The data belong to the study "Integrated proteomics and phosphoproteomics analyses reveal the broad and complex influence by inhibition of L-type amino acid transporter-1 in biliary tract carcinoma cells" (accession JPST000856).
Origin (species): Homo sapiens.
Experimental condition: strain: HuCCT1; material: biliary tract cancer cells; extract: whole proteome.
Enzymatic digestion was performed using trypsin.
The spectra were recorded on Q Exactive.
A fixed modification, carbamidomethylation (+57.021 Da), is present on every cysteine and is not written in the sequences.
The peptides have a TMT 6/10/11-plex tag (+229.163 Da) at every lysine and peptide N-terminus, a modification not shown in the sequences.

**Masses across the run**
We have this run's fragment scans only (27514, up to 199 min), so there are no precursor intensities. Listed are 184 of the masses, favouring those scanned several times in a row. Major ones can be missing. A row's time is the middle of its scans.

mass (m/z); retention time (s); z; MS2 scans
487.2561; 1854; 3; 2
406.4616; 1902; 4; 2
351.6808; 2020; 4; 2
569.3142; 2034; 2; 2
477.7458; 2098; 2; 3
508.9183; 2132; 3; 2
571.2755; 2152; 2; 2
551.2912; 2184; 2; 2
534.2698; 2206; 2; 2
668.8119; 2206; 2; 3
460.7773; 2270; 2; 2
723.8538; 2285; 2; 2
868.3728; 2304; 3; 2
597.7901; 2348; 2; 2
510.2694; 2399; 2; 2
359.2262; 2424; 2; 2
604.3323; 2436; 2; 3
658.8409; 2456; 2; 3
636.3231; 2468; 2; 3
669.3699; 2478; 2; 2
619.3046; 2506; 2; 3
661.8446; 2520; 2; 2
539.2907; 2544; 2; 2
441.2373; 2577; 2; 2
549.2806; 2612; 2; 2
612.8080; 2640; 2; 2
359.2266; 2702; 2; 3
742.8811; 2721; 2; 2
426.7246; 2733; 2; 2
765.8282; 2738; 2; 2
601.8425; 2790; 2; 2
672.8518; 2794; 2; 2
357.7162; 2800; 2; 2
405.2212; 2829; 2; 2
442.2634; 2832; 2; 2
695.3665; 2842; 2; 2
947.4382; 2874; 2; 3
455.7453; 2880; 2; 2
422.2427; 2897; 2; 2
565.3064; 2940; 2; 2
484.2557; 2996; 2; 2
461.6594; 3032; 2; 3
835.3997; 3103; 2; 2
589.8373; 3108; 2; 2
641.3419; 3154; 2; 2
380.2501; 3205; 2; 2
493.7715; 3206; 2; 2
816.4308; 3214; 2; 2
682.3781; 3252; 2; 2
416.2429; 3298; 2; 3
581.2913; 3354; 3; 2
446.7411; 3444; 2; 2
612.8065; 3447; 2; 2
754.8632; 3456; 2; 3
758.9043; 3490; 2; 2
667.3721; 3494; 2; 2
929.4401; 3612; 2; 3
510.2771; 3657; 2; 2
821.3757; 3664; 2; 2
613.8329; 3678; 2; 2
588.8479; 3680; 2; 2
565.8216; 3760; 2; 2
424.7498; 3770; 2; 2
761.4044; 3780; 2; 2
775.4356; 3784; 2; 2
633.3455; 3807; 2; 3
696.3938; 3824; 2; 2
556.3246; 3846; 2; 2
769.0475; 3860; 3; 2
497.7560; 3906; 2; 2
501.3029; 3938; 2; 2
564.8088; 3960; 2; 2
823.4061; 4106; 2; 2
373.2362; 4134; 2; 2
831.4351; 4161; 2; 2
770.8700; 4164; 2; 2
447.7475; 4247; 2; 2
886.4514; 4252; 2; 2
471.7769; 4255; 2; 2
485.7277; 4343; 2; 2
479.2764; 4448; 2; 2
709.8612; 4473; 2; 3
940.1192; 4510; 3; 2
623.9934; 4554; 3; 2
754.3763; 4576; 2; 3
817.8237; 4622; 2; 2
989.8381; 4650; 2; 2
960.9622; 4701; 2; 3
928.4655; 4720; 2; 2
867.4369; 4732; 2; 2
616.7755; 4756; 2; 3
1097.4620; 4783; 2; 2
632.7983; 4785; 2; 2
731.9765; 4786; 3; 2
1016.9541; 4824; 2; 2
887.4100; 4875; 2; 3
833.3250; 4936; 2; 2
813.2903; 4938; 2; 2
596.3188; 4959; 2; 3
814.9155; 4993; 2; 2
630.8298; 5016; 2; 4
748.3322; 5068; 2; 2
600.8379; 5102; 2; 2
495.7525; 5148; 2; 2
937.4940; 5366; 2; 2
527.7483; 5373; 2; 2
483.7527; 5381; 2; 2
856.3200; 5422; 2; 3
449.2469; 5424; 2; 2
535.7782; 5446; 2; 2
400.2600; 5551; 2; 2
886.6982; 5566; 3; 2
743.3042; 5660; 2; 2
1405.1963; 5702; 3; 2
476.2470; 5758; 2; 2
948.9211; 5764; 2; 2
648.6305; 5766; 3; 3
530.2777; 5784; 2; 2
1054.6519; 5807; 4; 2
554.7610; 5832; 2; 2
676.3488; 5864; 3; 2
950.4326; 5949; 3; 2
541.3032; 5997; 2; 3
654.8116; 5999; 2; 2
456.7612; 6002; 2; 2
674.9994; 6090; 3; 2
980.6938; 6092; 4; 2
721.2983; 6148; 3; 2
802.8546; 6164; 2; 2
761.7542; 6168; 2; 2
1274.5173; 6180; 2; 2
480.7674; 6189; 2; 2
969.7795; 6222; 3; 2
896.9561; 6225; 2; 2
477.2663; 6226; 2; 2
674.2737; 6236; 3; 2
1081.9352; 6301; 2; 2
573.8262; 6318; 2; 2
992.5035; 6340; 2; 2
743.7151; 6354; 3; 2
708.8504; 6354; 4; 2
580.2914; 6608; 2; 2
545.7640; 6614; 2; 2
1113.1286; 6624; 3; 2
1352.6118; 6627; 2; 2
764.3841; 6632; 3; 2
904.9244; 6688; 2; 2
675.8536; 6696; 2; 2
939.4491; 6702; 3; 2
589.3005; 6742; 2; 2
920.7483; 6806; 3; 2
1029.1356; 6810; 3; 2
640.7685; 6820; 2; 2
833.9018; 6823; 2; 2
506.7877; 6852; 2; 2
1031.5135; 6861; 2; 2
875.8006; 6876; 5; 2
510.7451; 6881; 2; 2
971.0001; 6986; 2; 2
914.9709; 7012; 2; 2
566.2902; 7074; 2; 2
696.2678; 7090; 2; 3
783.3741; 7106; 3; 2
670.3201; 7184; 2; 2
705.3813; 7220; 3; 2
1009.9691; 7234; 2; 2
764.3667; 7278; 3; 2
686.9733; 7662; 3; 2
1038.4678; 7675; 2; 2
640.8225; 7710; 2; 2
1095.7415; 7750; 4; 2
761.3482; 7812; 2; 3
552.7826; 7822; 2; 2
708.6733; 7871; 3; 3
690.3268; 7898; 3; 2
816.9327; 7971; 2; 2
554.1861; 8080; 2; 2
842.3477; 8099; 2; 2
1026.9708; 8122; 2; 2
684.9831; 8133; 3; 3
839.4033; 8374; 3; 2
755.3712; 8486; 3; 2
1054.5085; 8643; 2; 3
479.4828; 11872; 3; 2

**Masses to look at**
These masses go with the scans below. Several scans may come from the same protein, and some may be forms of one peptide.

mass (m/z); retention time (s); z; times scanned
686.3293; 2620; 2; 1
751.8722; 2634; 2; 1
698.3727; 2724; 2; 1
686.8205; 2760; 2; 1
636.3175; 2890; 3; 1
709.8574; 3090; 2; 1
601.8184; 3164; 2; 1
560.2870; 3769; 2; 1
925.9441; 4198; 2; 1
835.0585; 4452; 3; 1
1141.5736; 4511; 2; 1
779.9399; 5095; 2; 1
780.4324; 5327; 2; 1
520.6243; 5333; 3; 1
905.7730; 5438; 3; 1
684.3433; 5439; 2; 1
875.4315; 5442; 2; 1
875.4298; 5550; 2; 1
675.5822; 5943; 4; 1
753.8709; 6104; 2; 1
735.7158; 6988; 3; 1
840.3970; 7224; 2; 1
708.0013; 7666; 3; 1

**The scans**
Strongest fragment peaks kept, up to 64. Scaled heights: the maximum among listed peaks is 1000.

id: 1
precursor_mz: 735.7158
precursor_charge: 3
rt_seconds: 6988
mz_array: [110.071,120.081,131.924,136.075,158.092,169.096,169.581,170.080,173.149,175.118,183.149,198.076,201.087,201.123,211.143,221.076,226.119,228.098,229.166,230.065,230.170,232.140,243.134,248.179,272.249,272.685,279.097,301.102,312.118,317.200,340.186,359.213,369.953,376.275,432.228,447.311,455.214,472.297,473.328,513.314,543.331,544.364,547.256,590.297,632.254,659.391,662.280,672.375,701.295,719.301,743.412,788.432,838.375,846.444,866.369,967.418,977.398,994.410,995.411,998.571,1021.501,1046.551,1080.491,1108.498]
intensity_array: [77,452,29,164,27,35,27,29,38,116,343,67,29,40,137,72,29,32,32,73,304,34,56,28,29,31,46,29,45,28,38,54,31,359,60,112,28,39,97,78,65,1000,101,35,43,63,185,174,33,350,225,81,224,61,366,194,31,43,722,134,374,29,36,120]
Rank 1: SDDDGFEIVPIEDPAK 99%
Protein: pre-rRNA 2'-O-ribose RNA methyltransferase FTSJ3 (FTSJ3, Q8IY81)
Ion assignments: y1 376.275, y2 447.311, y3 544.364, y3 2+ 272.685, y4 659.391, y5 788.432, y7 998.571, b1 317.200, b2 432.228, b3 547.256, b4 662.280, b5 719.301, b6 866.369, b7 995.411, b8 1108.498, b5-H2O 701.295, b7-H2O 977.398, a6 838.375, a7 967.418, int(PA) 169.096, int(PI-CO) 183.149, int(PI) 211.143, int(EI) 243.134, int(PIE) 340.186, int(PIED) 455.214, F immonium 120.081, whole tag 230.170

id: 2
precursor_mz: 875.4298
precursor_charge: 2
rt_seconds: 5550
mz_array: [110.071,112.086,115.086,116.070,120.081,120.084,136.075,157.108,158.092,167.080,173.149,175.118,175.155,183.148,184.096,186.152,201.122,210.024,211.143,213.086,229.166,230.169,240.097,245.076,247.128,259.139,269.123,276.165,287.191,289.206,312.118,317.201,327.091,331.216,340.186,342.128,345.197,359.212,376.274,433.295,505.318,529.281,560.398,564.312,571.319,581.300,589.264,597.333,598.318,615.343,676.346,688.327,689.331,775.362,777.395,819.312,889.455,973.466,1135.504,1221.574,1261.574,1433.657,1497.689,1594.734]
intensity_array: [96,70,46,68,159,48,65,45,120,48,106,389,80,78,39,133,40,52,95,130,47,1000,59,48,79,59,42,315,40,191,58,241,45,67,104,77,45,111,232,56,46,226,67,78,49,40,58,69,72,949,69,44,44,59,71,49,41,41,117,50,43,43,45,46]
Rank 1: SPDFTNEN[+0.9840]PLETR 95%
Protein: Sodium/potassium-transporting ATPase subunit alpha-1 (ATP1A1, P05023)
Ion assignments: y1 175.118, y2 276.165, y5 615.343, y10 1221.574, y12 1433.657, b1 317.201, b3 529.281, b4 676.346, b5 777.395, b8 1135.504, y1-H2O 157.108, y1-NH3 158.092, y2-NH3 259.139, y5-H2O 597.333, y5-NH3 598.318, a1 289.206, int(PL-CO) 183.148, int(PL) 211.143, int(PD) 213.086, int(EN[+0.9840]) 245.076, int(PLE) 340.186, int(EN[+0.9840]P) 342.128, R-NH3 immonium 112.086, F immonium 120.081, whole tag 230.169

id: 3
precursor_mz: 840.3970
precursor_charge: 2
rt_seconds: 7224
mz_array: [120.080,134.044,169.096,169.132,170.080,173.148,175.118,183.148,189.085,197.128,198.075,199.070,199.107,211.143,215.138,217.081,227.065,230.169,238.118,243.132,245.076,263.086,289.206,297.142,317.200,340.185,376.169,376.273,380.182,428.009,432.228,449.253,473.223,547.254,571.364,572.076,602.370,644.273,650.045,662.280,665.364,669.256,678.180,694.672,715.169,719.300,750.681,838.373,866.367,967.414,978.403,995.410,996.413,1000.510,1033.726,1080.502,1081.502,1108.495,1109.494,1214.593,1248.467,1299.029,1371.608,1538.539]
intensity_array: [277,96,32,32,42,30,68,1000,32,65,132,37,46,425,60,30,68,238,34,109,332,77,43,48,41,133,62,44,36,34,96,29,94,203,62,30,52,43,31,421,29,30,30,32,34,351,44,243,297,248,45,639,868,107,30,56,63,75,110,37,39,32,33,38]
Against scan 1, the neutral mass is about 525.35 Da lighter. Recurring here: scan 1's b1, b2, b3, b4, b5, b6, b7 and b8. Shifted by that mass: scan 1's y4 to 134.044 (y1 here), y5 to 263.086 (y2 here), y7 to 473.223 (y4 here).
Rank 1: SDDDGFEIVPIED 99%
Protein: pre-rRNA 2'-O-ribose RNA methyltransferase FTSJ3 (FTSJ3, Q8IY81)
Ion assignments: y1 134.044, y2 263.086, y3 376.169, y4 473.223, b1 317.200, b2 432.228, b3 547.254, b4 662.280, b5 719.300, b6 866.367, b7 995.410, b8 1108.495, y2-H2O 245.076, b4-H2O 644.273, a1 289.206, a6 838.373, a7 967.414, a8 1080.502, int(PIE) 340.185, F immonium 120.080, whole tag 230.169, a8 13C 1081.502

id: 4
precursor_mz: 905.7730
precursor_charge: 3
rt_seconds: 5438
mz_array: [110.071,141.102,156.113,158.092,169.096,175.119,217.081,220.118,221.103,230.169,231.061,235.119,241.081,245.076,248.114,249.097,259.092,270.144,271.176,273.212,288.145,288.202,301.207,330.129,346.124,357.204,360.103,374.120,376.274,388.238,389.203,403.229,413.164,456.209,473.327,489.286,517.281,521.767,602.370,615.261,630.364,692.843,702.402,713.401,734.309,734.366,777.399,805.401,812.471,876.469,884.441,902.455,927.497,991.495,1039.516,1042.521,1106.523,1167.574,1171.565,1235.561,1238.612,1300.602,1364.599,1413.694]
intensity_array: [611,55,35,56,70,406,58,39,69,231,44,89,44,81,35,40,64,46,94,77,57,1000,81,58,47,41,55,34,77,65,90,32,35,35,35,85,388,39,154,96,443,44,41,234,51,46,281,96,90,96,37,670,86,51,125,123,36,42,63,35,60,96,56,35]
Rank 1: ASEIM[+15.9949]VDDEELAQHPATTEDIR 99%
Protein: pre-rRNA 2'-O-ribose RNA methyltransferase FTSJ3 (FTSJ3, Q8IY81)
Ion assignments: y1 175.119, y2 288.202, y3 403.229, y6 734.366, y7 805.401, y8 902.455, y9 1039.516, y10 1167.574, y11 1238.612, b1 301.207, b2 388.238, b3 517.281, b4 630.364, b5 777.399, b6 876.469, b7 991.495, b8 1106.523, b9 1235.561, b10 1364.599, y1-NH3 158.092, y2-NH3 271.176, y8-H2O 884.441, b5-CH4SO 713.401, b6-CH4SO 812.471, b7-CH4SO 927.497, b8-CH4SO 1042.521, b9-CH4SO 1171.565, b10-CH4SO 1300.602, b11-CH4SO 1413.694, a1 273.212, a3 489.286, a4 602.370, int(PA-CO) 141.102, int(PA) 169.096, int(SE) 217.081, int(DD) 231.061, int(HP) 235.119, int(EE-H2O) 241.081, int(DE) 245.076, int(EE) 259.092, int(PAT) 270.144, int(VDD) 330.129, int(TED) 346.124, int(DDE) 360.103, int(DEE) 374.120, int(PATTED) 615.261, H immonium 110.071, whole tag 230.169

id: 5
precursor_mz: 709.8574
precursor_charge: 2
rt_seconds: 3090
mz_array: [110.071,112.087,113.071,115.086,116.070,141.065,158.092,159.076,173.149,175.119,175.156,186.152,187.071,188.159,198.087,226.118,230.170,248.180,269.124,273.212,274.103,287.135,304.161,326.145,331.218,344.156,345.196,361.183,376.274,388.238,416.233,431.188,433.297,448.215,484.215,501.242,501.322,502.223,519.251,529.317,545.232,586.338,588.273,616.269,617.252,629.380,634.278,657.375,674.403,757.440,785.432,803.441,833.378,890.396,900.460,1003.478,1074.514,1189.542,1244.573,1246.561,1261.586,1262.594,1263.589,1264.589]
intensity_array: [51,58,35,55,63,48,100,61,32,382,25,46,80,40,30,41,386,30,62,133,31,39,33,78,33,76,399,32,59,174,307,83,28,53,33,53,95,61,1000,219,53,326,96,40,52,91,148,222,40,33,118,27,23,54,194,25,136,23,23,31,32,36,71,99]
Rank 1: DALGAQN[+0.9840]ASGER 99%
Protein: Asparaginyl-tRNA synthetase (NARS2, Q96I59)
Ion assignments: y1 175.119, y2 304.161, y3 361.183, y4 448.215, y5 519.251, y6 634.278, y8 833.378, y9 890.396, y10 1003.478, y11 1074.514, b1 345.196, b2 416.233, b3 529.317, b4 586.338, b5 657.375, b6 785.432, b7 900.460, y1-NH3 158.092, y2-NH3 287.135, y3-NH3 344.156, y4-NH3 431.188, y5-H2O 501.242, y5-NH3 502.223, y6-H2O 616.269, y6-NH3 617.252, a2 388.238, a3 501.322, a5 629.380, a6 757.440, int(AS-H2O) 141.065, int(AS) 159.076, int(N[+0.9840]A) 187.071, int(N[+0.9840]AS) 274.103, R-NH3 immonium 112.087, whole tag 230.170

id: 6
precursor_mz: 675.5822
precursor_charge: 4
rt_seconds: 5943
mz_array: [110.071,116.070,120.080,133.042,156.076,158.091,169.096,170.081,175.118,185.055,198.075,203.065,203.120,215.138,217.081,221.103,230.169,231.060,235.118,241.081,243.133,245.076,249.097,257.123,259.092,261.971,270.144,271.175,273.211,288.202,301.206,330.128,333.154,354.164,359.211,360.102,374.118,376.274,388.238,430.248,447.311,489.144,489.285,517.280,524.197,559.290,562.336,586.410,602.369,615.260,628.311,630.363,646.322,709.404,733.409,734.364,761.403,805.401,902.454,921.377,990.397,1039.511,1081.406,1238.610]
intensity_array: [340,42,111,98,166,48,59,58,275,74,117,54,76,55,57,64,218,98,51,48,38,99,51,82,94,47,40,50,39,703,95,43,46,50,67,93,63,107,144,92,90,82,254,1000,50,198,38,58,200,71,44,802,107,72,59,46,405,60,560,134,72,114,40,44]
Against scan 4, this peptide measures about 16.00 Da lighter. Shared peaks include scan 4's b4, y1, y2, y6, y7, y8, y9 and y11. Shifted by that mass: scan 4's b5 to 761.403.
Rank 1: ASEIMVDDEELAQHPATTEDIR 99%
Protein: pre-rRNA 2'-O-ribose RNA methyltransferase FTSJ3 (FTSJ3, Q8IY81)
Ion assignments: y1 175.118, y2 288.202, y6 734.364, y7 805.401, y8 902.454, y9 1039.511, y11 1238.610, b1 301.206, b2 388.238, b3 517.280, b4 630.363, b5 761.403, y1-NH3 158.091, y2-NH3 271.175, a1 273.211, a3 489.285, a4 602.369, a5 733.409, int(PA) 169.096, int(DD-CO) 203.065, int(EI-CO) 215.138, int(SE) 217.081, int(DD) 231.060, int(HP) 235.118, int(EE-H2O) 241.081, int(EI) 243.133, int(DE) 245.076, int(EE) 259.092, int(PAT) 270.144, int(VDD) 330.128, int(DDE) 360.102, int(DEE) 374.118, int(DDEE) 489.144, int(PATTED) 615.260, H immonium 110.071, whole tag 230.169

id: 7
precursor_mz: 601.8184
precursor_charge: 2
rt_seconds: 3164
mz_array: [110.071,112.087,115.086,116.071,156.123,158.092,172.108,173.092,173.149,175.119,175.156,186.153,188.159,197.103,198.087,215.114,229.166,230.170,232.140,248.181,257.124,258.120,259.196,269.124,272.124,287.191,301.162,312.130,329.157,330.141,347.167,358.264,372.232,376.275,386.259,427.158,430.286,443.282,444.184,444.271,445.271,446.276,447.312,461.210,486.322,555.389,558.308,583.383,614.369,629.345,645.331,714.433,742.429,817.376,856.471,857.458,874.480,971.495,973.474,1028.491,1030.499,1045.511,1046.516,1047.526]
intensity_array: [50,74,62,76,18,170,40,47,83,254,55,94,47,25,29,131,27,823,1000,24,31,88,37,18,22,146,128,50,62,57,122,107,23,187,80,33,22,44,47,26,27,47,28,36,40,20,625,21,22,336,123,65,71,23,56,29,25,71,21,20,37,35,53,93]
Rank 1: GVGDAINN[+0.9840]GR 99%
Protein: Laminin subunit alpha-3 (LAMA3, Q16787)
Ion assignments: y1 175.119, y2 232.140, y3 347.167, y4 461.210, y6 645.331, y8 817.376, b1 287.191, b2 386.259, b3 443.282, b4 558.308, b5 629.345, b6 742.429, b7 856.471, b8 971.495, y1-NH3 158.092, y2-NH3 215.114, y3-H2O 329.157, y3-NH3 330.141, y4-NH3 444.184, a1 259.196, a2 358.264, a6 714.433, int(VGD) 272.124, R-NH3 immonium 112.087, whole tag 230.170

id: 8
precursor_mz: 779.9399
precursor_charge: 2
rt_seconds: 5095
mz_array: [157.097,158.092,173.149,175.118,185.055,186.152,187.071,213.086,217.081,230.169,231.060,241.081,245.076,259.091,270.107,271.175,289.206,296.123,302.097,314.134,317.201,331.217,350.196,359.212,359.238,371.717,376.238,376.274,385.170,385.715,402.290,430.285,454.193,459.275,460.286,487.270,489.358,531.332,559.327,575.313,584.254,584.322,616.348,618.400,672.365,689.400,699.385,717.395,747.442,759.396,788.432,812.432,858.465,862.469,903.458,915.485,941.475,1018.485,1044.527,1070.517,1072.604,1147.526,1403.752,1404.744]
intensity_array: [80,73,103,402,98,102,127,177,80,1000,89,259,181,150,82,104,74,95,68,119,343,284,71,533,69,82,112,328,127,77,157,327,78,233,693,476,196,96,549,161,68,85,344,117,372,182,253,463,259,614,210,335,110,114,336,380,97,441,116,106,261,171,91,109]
Rank 1: EQPLDEELK 99%
Protein: Sodium/potassium-transporting ATPase subunit alpha-1 (ATP1A1, P05023)
Ion assignments: y1 376.274, y2 489.358, y3 618.400, y4 747.442, y5 862.469, y7 1072.604, b1 359.212, b2 487.270, b3 584.322, b5 812.432, b6 941.475, b7 1070.517, a1 331.217, a2 459.275, int(PLDEE) 584.254, whole tag 230.169

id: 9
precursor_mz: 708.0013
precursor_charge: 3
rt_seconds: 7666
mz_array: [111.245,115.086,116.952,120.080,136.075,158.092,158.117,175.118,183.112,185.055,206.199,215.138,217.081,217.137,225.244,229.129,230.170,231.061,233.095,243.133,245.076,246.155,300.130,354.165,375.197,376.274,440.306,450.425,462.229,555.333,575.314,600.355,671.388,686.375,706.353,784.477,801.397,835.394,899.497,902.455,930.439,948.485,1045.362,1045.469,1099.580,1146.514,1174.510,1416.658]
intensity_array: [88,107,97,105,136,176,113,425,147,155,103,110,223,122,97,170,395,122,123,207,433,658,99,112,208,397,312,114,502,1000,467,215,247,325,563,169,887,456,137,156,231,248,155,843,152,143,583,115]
Rank 1: PIDMDEDELEMLSEAR 99%
Protein: Cell division cycle 5-like protein (CDC5L, Q99459)
Ion assignments: y1 175.118, y2 246.155, y3 375.197, y4 462.229, y5 575.314, y6 706.353, y7 835.394, y8 948.485, b2 440.306, b3 555.333, b4 686.375, b5 801.397, b6 930.439, b7 1045.469, b8 1174.510, y1-NH3 158.092, y2-NH3 229.129, a8 1146.514, int(EL-CO) 215.138, int(SE) 217.081, int(EL) 243.133, int(DE) 245.076, whole tag 230.170

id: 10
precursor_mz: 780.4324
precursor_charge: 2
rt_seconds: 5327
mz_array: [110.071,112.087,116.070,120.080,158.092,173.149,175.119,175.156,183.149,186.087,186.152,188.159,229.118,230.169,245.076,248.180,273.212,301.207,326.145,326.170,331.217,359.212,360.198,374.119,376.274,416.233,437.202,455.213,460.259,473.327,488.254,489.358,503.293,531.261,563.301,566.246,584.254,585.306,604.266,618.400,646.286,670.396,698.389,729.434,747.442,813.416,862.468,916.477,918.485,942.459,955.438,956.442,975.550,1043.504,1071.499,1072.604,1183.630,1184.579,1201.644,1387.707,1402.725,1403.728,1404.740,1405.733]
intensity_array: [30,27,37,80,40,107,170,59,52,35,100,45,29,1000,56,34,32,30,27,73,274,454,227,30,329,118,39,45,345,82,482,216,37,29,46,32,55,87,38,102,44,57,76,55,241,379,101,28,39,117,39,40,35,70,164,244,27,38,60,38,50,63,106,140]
Compared with scan 8, the neutral mass is about 0.99 Da heavier. Shared peaks include that scan's b1, y1, y2, y3, y4, y5 and y7. Moved by the same mass: that scan's b2 to 488.254, b3 to 585.306, b5 to 813.416, b6 to 942.459, b7 to 1071.499.
Rank 1: EQ[+0.9840]PLDEELK 99%
Protein: Sodium/potassium-transporting ATPase subunit alpha-1 (ATP1A1, P05023)
Ion assignments: y1 376.274, y2 489.358, y3 618.400, y4 747.442, y5 862.468, y6 975.550, y7 1072.604, y8 1201.644, b1 359.212, b2 488.254, b3 585.306, b4 698.389, b5 813.416, b6 942.459, b7 1071.499, b8 1184.579, y4-H2O 729.434, y8-H2O 1183.630, a1 331.217, a2 460.259, a4 670.396, a7 1043.504, int(LD) 229.118, int(DE) 245.076, int(PLD) 326.170, int(DEE) 374.119, int(Q[+0.9840]PLD) 455.213, int(PLDEE) 584.254, whole tag 230.169

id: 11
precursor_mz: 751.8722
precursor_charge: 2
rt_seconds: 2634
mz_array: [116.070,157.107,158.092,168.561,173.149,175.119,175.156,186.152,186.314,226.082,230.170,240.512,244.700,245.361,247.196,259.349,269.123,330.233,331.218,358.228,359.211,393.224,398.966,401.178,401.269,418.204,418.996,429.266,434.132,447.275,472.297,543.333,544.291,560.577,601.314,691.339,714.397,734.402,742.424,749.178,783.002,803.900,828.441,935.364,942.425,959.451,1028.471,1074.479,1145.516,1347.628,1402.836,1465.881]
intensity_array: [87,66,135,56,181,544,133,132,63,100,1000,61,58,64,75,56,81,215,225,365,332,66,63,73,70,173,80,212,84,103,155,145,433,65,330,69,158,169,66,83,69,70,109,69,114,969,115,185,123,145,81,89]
Rank 1: QAN[+0.9840]GLNQENER 99%
Protein: Laminin subunit alpha-3 (LAMA3, Q16787)
Ion assignments: y1 175.119, y3 418.204, y8 959.451, y9 1074.479, y10 1145.516, b1 358.228, b2 429.266, b3 544.291, b4 601.314, b5 714.397, b6 828.441, y1-H2O 157.107, y1-NH3 158.092, y3-NH3 401.178, y8-NH3 942.425, a1 330.233, a2 401.269, whole tag 230.170

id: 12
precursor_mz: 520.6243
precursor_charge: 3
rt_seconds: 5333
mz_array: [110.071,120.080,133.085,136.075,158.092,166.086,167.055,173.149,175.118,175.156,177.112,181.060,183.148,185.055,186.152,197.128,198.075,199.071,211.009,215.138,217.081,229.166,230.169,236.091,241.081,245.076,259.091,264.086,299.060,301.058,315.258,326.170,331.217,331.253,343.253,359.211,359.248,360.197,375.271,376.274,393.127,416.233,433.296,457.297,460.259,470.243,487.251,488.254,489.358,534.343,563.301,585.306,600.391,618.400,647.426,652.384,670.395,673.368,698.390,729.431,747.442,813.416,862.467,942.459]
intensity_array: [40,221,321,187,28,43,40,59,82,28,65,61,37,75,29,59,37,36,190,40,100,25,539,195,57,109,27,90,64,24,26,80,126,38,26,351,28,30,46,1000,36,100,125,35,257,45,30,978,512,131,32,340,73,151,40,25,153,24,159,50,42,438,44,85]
Same neutral mass as scan 10, at another charge and at about the same time. The peaks in common include that scan's b4, b5, b6, y1, y2, y3, y4 and y5.
Rank 1: EQ[+0.9840]PLDEELK 99%
Protein: Sodium/potassium-transporting ATPase subunit alpha-1 (ATP1A1, P05023)
Ion assignments: y1 376.274, y2 489.358, y3 618.400, y4 747.442, y5 862.467, b1 359.211, b2 488.254, b3 585.306, b4 698.390, b5 813.416, b6 942.459, y1-NH3 359.248, y3-H2O 600.391, y4-H2O 729.431, b2-H2O 470.243, a1 331.217, a2 460.259, a4 670.395, int(DE-CO) 217.081, int(EE-H2O) 241.081, int(DE) 245.076, int(EE) 259.091, int(PLD) 326.170, whole tag 230.169

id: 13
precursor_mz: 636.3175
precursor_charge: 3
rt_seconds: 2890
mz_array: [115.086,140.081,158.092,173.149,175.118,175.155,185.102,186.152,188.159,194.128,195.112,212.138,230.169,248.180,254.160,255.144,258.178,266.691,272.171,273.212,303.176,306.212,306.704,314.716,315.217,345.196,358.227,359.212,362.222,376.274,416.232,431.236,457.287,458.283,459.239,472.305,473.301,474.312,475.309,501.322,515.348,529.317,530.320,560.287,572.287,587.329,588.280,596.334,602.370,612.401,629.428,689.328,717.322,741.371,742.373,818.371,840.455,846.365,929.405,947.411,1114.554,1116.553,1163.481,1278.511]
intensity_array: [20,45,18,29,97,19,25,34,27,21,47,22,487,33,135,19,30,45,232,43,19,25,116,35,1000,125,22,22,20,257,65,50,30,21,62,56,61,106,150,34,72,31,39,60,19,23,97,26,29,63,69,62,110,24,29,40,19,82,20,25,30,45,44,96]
Rank 1: DNEEETTDDPRK 99%
Protein: Cell division cycle 5-like protein (CDC5L, Q99459)
Ion assignments: y1 376.274, y2 2+ 266.691, y3 629.428, y3 2+ 315.217, b1 345.196, b2 459.239, b3 588.280, b4 717.322, b5 846.365, b6 947.411, b8 1163.481, b9 1278.511, y2-NH3 515.348, y2-NH3 2+ 258.178, y3-NH3 612.401, y3-NH3 2+ 306.704, b6-H2O 929.405, a3 560.287, a4 689.328, a5 818.371, int(PR) 254.160, whole tag 230.169

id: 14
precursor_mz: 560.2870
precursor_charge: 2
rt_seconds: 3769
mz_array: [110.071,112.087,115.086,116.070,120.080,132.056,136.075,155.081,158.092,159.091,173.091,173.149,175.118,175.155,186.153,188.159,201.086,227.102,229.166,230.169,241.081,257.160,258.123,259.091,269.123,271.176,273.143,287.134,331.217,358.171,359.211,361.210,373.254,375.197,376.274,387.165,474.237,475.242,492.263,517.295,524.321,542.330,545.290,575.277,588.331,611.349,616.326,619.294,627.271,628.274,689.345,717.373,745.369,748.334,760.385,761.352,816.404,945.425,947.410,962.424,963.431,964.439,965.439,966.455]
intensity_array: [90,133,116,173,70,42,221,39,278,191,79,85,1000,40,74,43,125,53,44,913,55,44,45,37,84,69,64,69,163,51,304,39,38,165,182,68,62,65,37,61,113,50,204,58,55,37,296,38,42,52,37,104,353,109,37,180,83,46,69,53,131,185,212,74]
Rank 1: EWAEAQ[+0.9840]R 99%
Protein: Laminin subunit alpha-3 (LAMA3, Q16787)
Ion assignments: y1 175.118, y3 375.197, y5 575.277, y6 761.352, b1 359.211, b2 545.290, b3 616.326, b4 745.369, b5 816.404, y1-NH3 158.092, y2-NH3 287.134, y3-NH3 358.171, a1 331.217, a2 517.295, a3 588.331, a4 717.373, int(AE-CO) 173.091, int(AE) 201.086, int(WA) 258.123, int(WAE) 387.165, R-NH3 immonium 112.087, W immonium 159.091, whole tag 230.169

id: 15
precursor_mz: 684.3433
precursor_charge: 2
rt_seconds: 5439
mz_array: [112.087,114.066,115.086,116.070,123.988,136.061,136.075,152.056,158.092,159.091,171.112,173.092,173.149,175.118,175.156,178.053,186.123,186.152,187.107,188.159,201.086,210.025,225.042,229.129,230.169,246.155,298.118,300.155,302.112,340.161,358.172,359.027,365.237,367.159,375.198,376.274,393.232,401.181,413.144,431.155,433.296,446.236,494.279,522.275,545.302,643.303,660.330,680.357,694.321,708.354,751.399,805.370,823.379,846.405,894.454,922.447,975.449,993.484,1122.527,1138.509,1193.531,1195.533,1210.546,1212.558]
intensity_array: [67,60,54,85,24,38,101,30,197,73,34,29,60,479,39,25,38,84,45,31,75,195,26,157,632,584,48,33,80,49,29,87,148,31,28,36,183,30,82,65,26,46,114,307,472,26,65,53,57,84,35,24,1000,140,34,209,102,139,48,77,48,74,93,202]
Rank 1: YEWDVAEAR 99%
Protein: Elongation factor 2 (EEF2, P13639)
Ion assignments: y1 175.118, y2 246.155, y3 375.198, y4 446.236, y5 545.302, y6 660.330, y7 846.405, y8 975.449, b1 393.232, b2 522.275, b3 708.354, b4 823.379, b5 922.447, b6 993.484, b7 1122.527, y1-NH3 158.092, y2-NH3 229.129, y3-NH3 358.172, y6-NH3 643.303, b4-H2O 805.370, a1 365.237, a2 494.279, a3 680.357, a5 894.454, int(VA) 171.112, int(AE-CO) 173.092, int(AE) 201.086, int(VAE) 300.155, int(WD) 302.112, int(WDV) 401.181, int(EWD-H2O) 413.144, int(EWD) 431.155, R-NH3 immonium 112.087, Y immonium 136.075, W immonium 159.091, whole tag 230.169

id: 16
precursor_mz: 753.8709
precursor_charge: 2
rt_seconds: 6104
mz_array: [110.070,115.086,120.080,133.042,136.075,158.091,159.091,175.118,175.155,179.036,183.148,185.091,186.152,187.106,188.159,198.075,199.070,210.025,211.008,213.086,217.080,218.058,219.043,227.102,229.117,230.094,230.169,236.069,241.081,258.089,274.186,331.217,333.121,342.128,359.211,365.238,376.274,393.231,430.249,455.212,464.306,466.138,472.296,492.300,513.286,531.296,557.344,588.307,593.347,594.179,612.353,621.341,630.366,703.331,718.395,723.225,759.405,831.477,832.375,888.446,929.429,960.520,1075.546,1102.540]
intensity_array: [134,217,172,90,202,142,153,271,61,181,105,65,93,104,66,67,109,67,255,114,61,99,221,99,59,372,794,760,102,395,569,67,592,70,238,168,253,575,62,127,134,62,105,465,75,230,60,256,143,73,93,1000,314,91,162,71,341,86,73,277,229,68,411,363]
Rank 1: YVEPIEDVPCG 99%
Protein: Elongation factor 2 (EEF2, P13639)
Ion assignments: y2 236.069, y3 333.121, b1 393.231, b2 492.300, b3 621.341, b4 718.395, b5 831.477, b6 960.520, b7 1075.546, y2-H2O 218.058, a1 365.238, a2 464.306, a3 593.347, int(PIED) 455.212, C(cam) immonium 133.042, Y immonium 136.075, whole tag 230.169

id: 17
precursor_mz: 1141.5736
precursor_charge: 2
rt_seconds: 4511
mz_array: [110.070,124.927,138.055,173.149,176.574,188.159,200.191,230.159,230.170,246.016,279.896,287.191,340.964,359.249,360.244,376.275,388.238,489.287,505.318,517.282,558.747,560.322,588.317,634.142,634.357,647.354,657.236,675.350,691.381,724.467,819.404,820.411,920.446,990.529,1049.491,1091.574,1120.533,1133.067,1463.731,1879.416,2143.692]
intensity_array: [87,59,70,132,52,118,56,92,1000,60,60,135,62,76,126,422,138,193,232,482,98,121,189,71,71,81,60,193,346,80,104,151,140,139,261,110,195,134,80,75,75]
Rank 1: GTEASSGTEAATGLEGEEK 99%
Protein: pre-rRNA 2'-O-ribose RNA methyltransferase FTSJ3 (FTSJ3, Q8IY81)
Ion assignments: y1 376.275, y2 505.318, y3 634.357, y4 691.381, y7 990.529, y8 1091.574, y12 1463.731, b1 287.191, b2 388.238, b3 517.282, b4 588.317, b5 675.350, b7 819.404, b8 920.446, b9 1049.491, b10 1120.533, y1-NH3 359.249, a2 360.244, a3 489.287, a4 560.322, a5 647.354, precursor-NH3 2+ 1133.067, whole tag 230.170

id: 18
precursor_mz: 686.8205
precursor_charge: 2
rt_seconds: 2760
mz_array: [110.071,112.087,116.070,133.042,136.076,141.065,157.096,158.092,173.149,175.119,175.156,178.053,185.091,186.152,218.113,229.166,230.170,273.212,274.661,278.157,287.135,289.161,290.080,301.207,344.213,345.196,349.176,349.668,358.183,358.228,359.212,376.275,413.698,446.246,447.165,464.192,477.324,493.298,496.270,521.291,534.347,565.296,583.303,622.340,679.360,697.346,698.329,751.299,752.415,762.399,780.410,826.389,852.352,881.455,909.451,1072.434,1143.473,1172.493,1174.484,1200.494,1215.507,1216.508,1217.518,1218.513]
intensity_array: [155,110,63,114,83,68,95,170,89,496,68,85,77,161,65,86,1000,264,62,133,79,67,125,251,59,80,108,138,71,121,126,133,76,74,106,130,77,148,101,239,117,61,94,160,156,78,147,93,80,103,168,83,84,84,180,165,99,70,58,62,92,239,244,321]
Rank 1: AGYTGTQ[+0.9840]CER 99%
Protein: Laminin subunit alpha-3 (LAMA3, Q16787)
Ion assignments: y1 175.119, y3 464.192, y6 751.299, y7 852.352, y9 1072.434, b1 301.207, b2 358.228, b3 521.291, b4 622.340, b5 679.360, b6 780.410, b7 909.451, y1-NH3 158.092, y2-NH3 287.135, y3-NH3 447.165, b6-H2O 762.399, a1 273.212, a3 493.298, a6 752.415, a7 881.455, R-NH3 immonium 112.087, C(cam) immonium 133.042, Y immonium 136.076, whole tag 230.170

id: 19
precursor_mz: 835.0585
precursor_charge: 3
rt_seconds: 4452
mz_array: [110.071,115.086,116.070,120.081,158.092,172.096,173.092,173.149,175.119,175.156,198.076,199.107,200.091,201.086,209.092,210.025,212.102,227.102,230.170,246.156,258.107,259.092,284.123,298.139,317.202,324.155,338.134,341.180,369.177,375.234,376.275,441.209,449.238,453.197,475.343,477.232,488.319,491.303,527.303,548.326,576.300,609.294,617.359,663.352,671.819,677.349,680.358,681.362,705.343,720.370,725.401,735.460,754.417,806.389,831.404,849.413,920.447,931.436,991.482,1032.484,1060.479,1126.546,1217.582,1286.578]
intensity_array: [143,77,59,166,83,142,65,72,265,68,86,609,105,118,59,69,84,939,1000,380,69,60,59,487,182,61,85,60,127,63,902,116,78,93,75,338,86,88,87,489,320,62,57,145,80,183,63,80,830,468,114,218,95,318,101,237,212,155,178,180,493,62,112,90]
Rank 1: SCVEEPEPEPEAAEGDGDK 99%
Protein: Hepatoma-derived growth factor (HDGF, P51858)
Ion assignments: y1 376.275, y2 491.303, y2 2+ 246.156, y3 548.326, y4 663.352, y5 720.370, y6 849.413, y7 920.447, y8 991.482, y10 1217.582, y10 2+ 609.294, b1 317.202, b2 477.232, b3 576.300, b4 705.343, b6 931.436, b7 1060.479, b9 1286.578, y6-H2O 831.404, a2 449.238, a4 677.349, a7 1032.484, int(EA-CO) 173.092, int(EP-CO) 199.107, int(EA) 201.086, int(EP-H2O) 209.092, int(EP) 227.102, int(AEG) 258.107, int(EE) 259.092, int(PEA) 298.139, int(PEP) 324.155, int(PEAA) 369.177, int(EPEP) 453.197, whole tag 230.170

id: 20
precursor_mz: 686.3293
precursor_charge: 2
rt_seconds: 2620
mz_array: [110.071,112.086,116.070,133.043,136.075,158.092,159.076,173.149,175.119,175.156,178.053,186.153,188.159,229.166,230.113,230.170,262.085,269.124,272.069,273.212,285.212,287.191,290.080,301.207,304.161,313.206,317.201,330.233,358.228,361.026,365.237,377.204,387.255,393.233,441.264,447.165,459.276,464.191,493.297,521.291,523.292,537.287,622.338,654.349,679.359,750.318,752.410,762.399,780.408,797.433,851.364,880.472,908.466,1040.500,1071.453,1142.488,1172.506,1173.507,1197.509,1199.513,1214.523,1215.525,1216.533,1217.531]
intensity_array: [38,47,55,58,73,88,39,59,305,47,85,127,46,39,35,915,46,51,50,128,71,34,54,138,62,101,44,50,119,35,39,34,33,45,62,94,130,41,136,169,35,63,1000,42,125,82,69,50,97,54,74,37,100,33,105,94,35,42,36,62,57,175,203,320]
Compared with scan 18, this peptide measures about 0.98 Da lighter. Shared peaks include scan 18's b1, b2, b3, b4, b5, b6, y1 and y3. Moved by the same mass: scan 18's b7 to 908.466, y6 to 750.318, y7 to 851.364, y9 to 1071.453.
Rank 1: AGYTGTQCER 99%
Protein: Laminin subunit alpha-3 (LAMA3, Q16787)
Ion assignments: y1 175.119, y2 304.161, y3 464.191, y6 750.318, y7 851.364, y9 1071.453, b1 301.207, b2 358.228, b3 521.291, b4 622.338, b5 679.359, b6 780.408, b7 908.466, y1-NH3 158.092, y3-NH3 447.165, b6-H2O 762.399, a1 273.212, a2 330.233, a3 493.297, a6 752.410, a7 880.472, int(TG) 159.076, int(TQ) 230.113, int(CE-CO) 262.085, int(CE-H2O) 272.069, int(CE) 290.080, R-NH3 immonium 112.086, C(cam) immonium 133.043, Y immonium 136.075, whole tag 230.170

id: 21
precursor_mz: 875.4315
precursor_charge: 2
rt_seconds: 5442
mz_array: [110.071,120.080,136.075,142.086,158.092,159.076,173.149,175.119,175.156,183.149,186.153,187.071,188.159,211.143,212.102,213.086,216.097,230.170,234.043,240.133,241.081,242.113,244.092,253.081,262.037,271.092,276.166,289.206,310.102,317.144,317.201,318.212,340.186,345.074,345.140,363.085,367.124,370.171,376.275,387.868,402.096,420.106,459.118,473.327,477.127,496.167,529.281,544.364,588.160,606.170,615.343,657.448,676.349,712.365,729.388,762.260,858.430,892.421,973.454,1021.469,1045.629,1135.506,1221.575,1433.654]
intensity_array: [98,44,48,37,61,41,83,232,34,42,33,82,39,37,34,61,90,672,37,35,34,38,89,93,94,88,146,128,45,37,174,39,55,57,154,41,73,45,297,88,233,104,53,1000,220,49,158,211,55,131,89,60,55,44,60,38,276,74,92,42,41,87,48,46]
The same precursor as scan 2, but 2 min earlier. A modification may sit on another residue here, which would move the fragments between the two sites. The peaks in common include scan 2's b3, b4, b8, y1, y2, y5, y10 and y12.
Rank 1: SPDFTN[+0.9840]ENPLETR 99%
Protein: Sodium/potassium-transporting ATPase subunit alpha-1 (ATP1A1, P05023)
Ion assignments: y1 175.119, y2 276.166, y5 615.343, y6 729.388, y7 858.430, y8 973.454, y10 1221.575, y12 1433.654, b1 317.201, b3 529.281, b4 676.349, b6 892.421, b7 1021.469, b8 1135.506, y1-NH3 158.092, y6-NH3 712.365, a1 289.206, int(PLE) 340.186, F immonium 120.080, whole tag 230.170

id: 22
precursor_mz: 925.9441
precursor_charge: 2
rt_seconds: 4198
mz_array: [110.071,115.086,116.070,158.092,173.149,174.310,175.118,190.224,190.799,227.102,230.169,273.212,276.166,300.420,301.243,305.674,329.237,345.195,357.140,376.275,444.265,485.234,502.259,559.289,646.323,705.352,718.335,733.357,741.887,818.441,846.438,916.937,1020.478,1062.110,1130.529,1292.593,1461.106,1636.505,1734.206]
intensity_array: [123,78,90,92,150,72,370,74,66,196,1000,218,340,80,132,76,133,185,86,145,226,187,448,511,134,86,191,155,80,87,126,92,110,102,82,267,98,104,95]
Rank 1: VDN[+0.9840]SSLTGESEPQ[+0.9840]TR 99%
Protein: Sodium/potassium-transporting ATPase subunit alpha-1 (ATP1A1, P05023) (or a close relative)
Ion assignments: y1 175.118, y2 276.166, y4 502.259, y6 718.335, y12 1292.593, b1 329.237, b2 444.265, b3 559.289, b4 646.323, b5 733.357, b6 846.438, y1-NH3 158.092, y4-NH3 485.234, a1 301.243, a6 818.441, precursor-H2O 2+ 916.937, int(EP) 227.102, whole tag 230.169

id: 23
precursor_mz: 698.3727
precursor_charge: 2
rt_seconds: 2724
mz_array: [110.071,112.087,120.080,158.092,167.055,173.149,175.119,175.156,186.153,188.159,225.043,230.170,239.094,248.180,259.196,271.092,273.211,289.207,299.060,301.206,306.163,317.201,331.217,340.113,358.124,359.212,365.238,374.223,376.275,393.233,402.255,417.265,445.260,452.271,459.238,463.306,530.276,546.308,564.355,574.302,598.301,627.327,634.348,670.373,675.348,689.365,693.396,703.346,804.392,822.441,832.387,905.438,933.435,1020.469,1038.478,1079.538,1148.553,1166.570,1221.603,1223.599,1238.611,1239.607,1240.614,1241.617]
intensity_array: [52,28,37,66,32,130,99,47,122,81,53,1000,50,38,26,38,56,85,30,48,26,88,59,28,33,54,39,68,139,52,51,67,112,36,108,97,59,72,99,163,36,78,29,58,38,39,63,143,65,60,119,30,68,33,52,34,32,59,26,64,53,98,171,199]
Rank 1: SGAEEQ[+0.9840]TSK 99%
Protein: Trans-Golgi network integral membrane protein 2 (TGOLN2, O43493)
Ion assignments: y1 376.275, y2 463.306, y3 564.355, y4 693.396, y5 822.441, y8 1079.538, b1 317.201, b2 374.223, b3 445.260, b4 574.302, b5 703.346, b6 832.387, b7 933.435, b8 1020.469, a1 289.207, a3 417.265, a4 546.308, a5 675.348, a6 804.392, a7 905.438, precursor-H2O 2+ 689.365, whole tag 230.170

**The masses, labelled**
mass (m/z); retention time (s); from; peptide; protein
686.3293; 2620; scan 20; AGYTGTQCER; LAMA3
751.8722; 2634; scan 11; QAN[+0.9840]GLNQENER; LAMA3
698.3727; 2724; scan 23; SGAEEQ[+0.9840]TSK; TGOLN2
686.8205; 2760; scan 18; AGYTGTQ[+0.9840]CER; LAMA3
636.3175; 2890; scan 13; DNEEETTDDPRK; CDC5L
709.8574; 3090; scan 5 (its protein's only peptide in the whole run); DALGAQN[+0.9840]ASGER; NARS2 (rests on one peptide)
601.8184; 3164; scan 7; GVGDAINN[+0.9840]GR; LAMA3
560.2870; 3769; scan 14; EWAEAQ[+0.9840]R; LAMA3
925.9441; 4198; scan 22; VDN[+0.9840]SSLTGESEPQ[+0.9840]TR; ATP1A1 (or a close relative)
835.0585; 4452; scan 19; SCVEEPEPEPEAAEGDGDK; HDGF
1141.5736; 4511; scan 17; GTEASSGTEAATGLEGEEK; FTSJ3
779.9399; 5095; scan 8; EQPLDEELK; ATP1A1
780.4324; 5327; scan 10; EQ[+0.9840]PLDEELK; ATP1A1
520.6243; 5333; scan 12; EQ[+0.9840]PLDEELK; ATP1A1
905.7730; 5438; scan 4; ASEIM[+15.9949]VDDEELAQHPATTEDIR; FTSJ3
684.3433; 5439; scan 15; YEWDVAEAR; EEF2
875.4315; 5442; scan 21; SPDFTN[+0.9840]ENPLETR; ATP1A1
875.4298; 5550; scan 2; SPDFTNEN[+0.9840]PLETR; ATP1A1
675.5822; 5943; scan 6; ASEIMVDDEELAQHPATTEDIR; FTSJ3
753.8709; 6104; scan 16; YVEPIEDVPCG; EEF2
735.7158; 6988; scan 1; SDDDGFEIVPIEDPAK; FTSJ3
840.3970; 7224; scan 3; SDDDGFEIVPIED; FTSJ3
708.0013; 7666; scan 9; PIDMDEDELEMLSEAR; CDC5L

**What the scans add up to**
- Scans 1, 3, 4, 6 and 17: 4 peptides of pre-rRNA 2'-O-ribose RNA methyltransferase FTSJ3 (FTSJ3, Q8IY81). These scans cover residues 270-291, 594-612 and 644-659 of its 847 residues.
- Scans 2, 8, 10, 12, 21 and 22: 3 peptides of Sodium/potassium-transporting ATPase subunit alpha-1 (ATP1A1, P05023). These scans cover residues 213-240 and 527-535 of its 1023 residues. 1 of the peptides could also come from a close relative.
- Scans 7, 11, 14, 18 and 20: 4 peptides of Laminin subunit alpha-3 (LAMA3, Q16787). These scans cover residues 1759-1768, 1969-1975, 2051-2061 and 2669-2678 of its 3333 residues.
- Scans 9 and 13: 2 peptides of Cell division cycle 5-like protein (CDC5L, Q99459). These scans cover residues 111-122 and 141-156 of its 802 residues.
- Scans 15 and 16: 2 peptides of Elongation factor 2 (EEF2, P13639). These scans cover residues 457-467 and 639-647 of its 858 residues.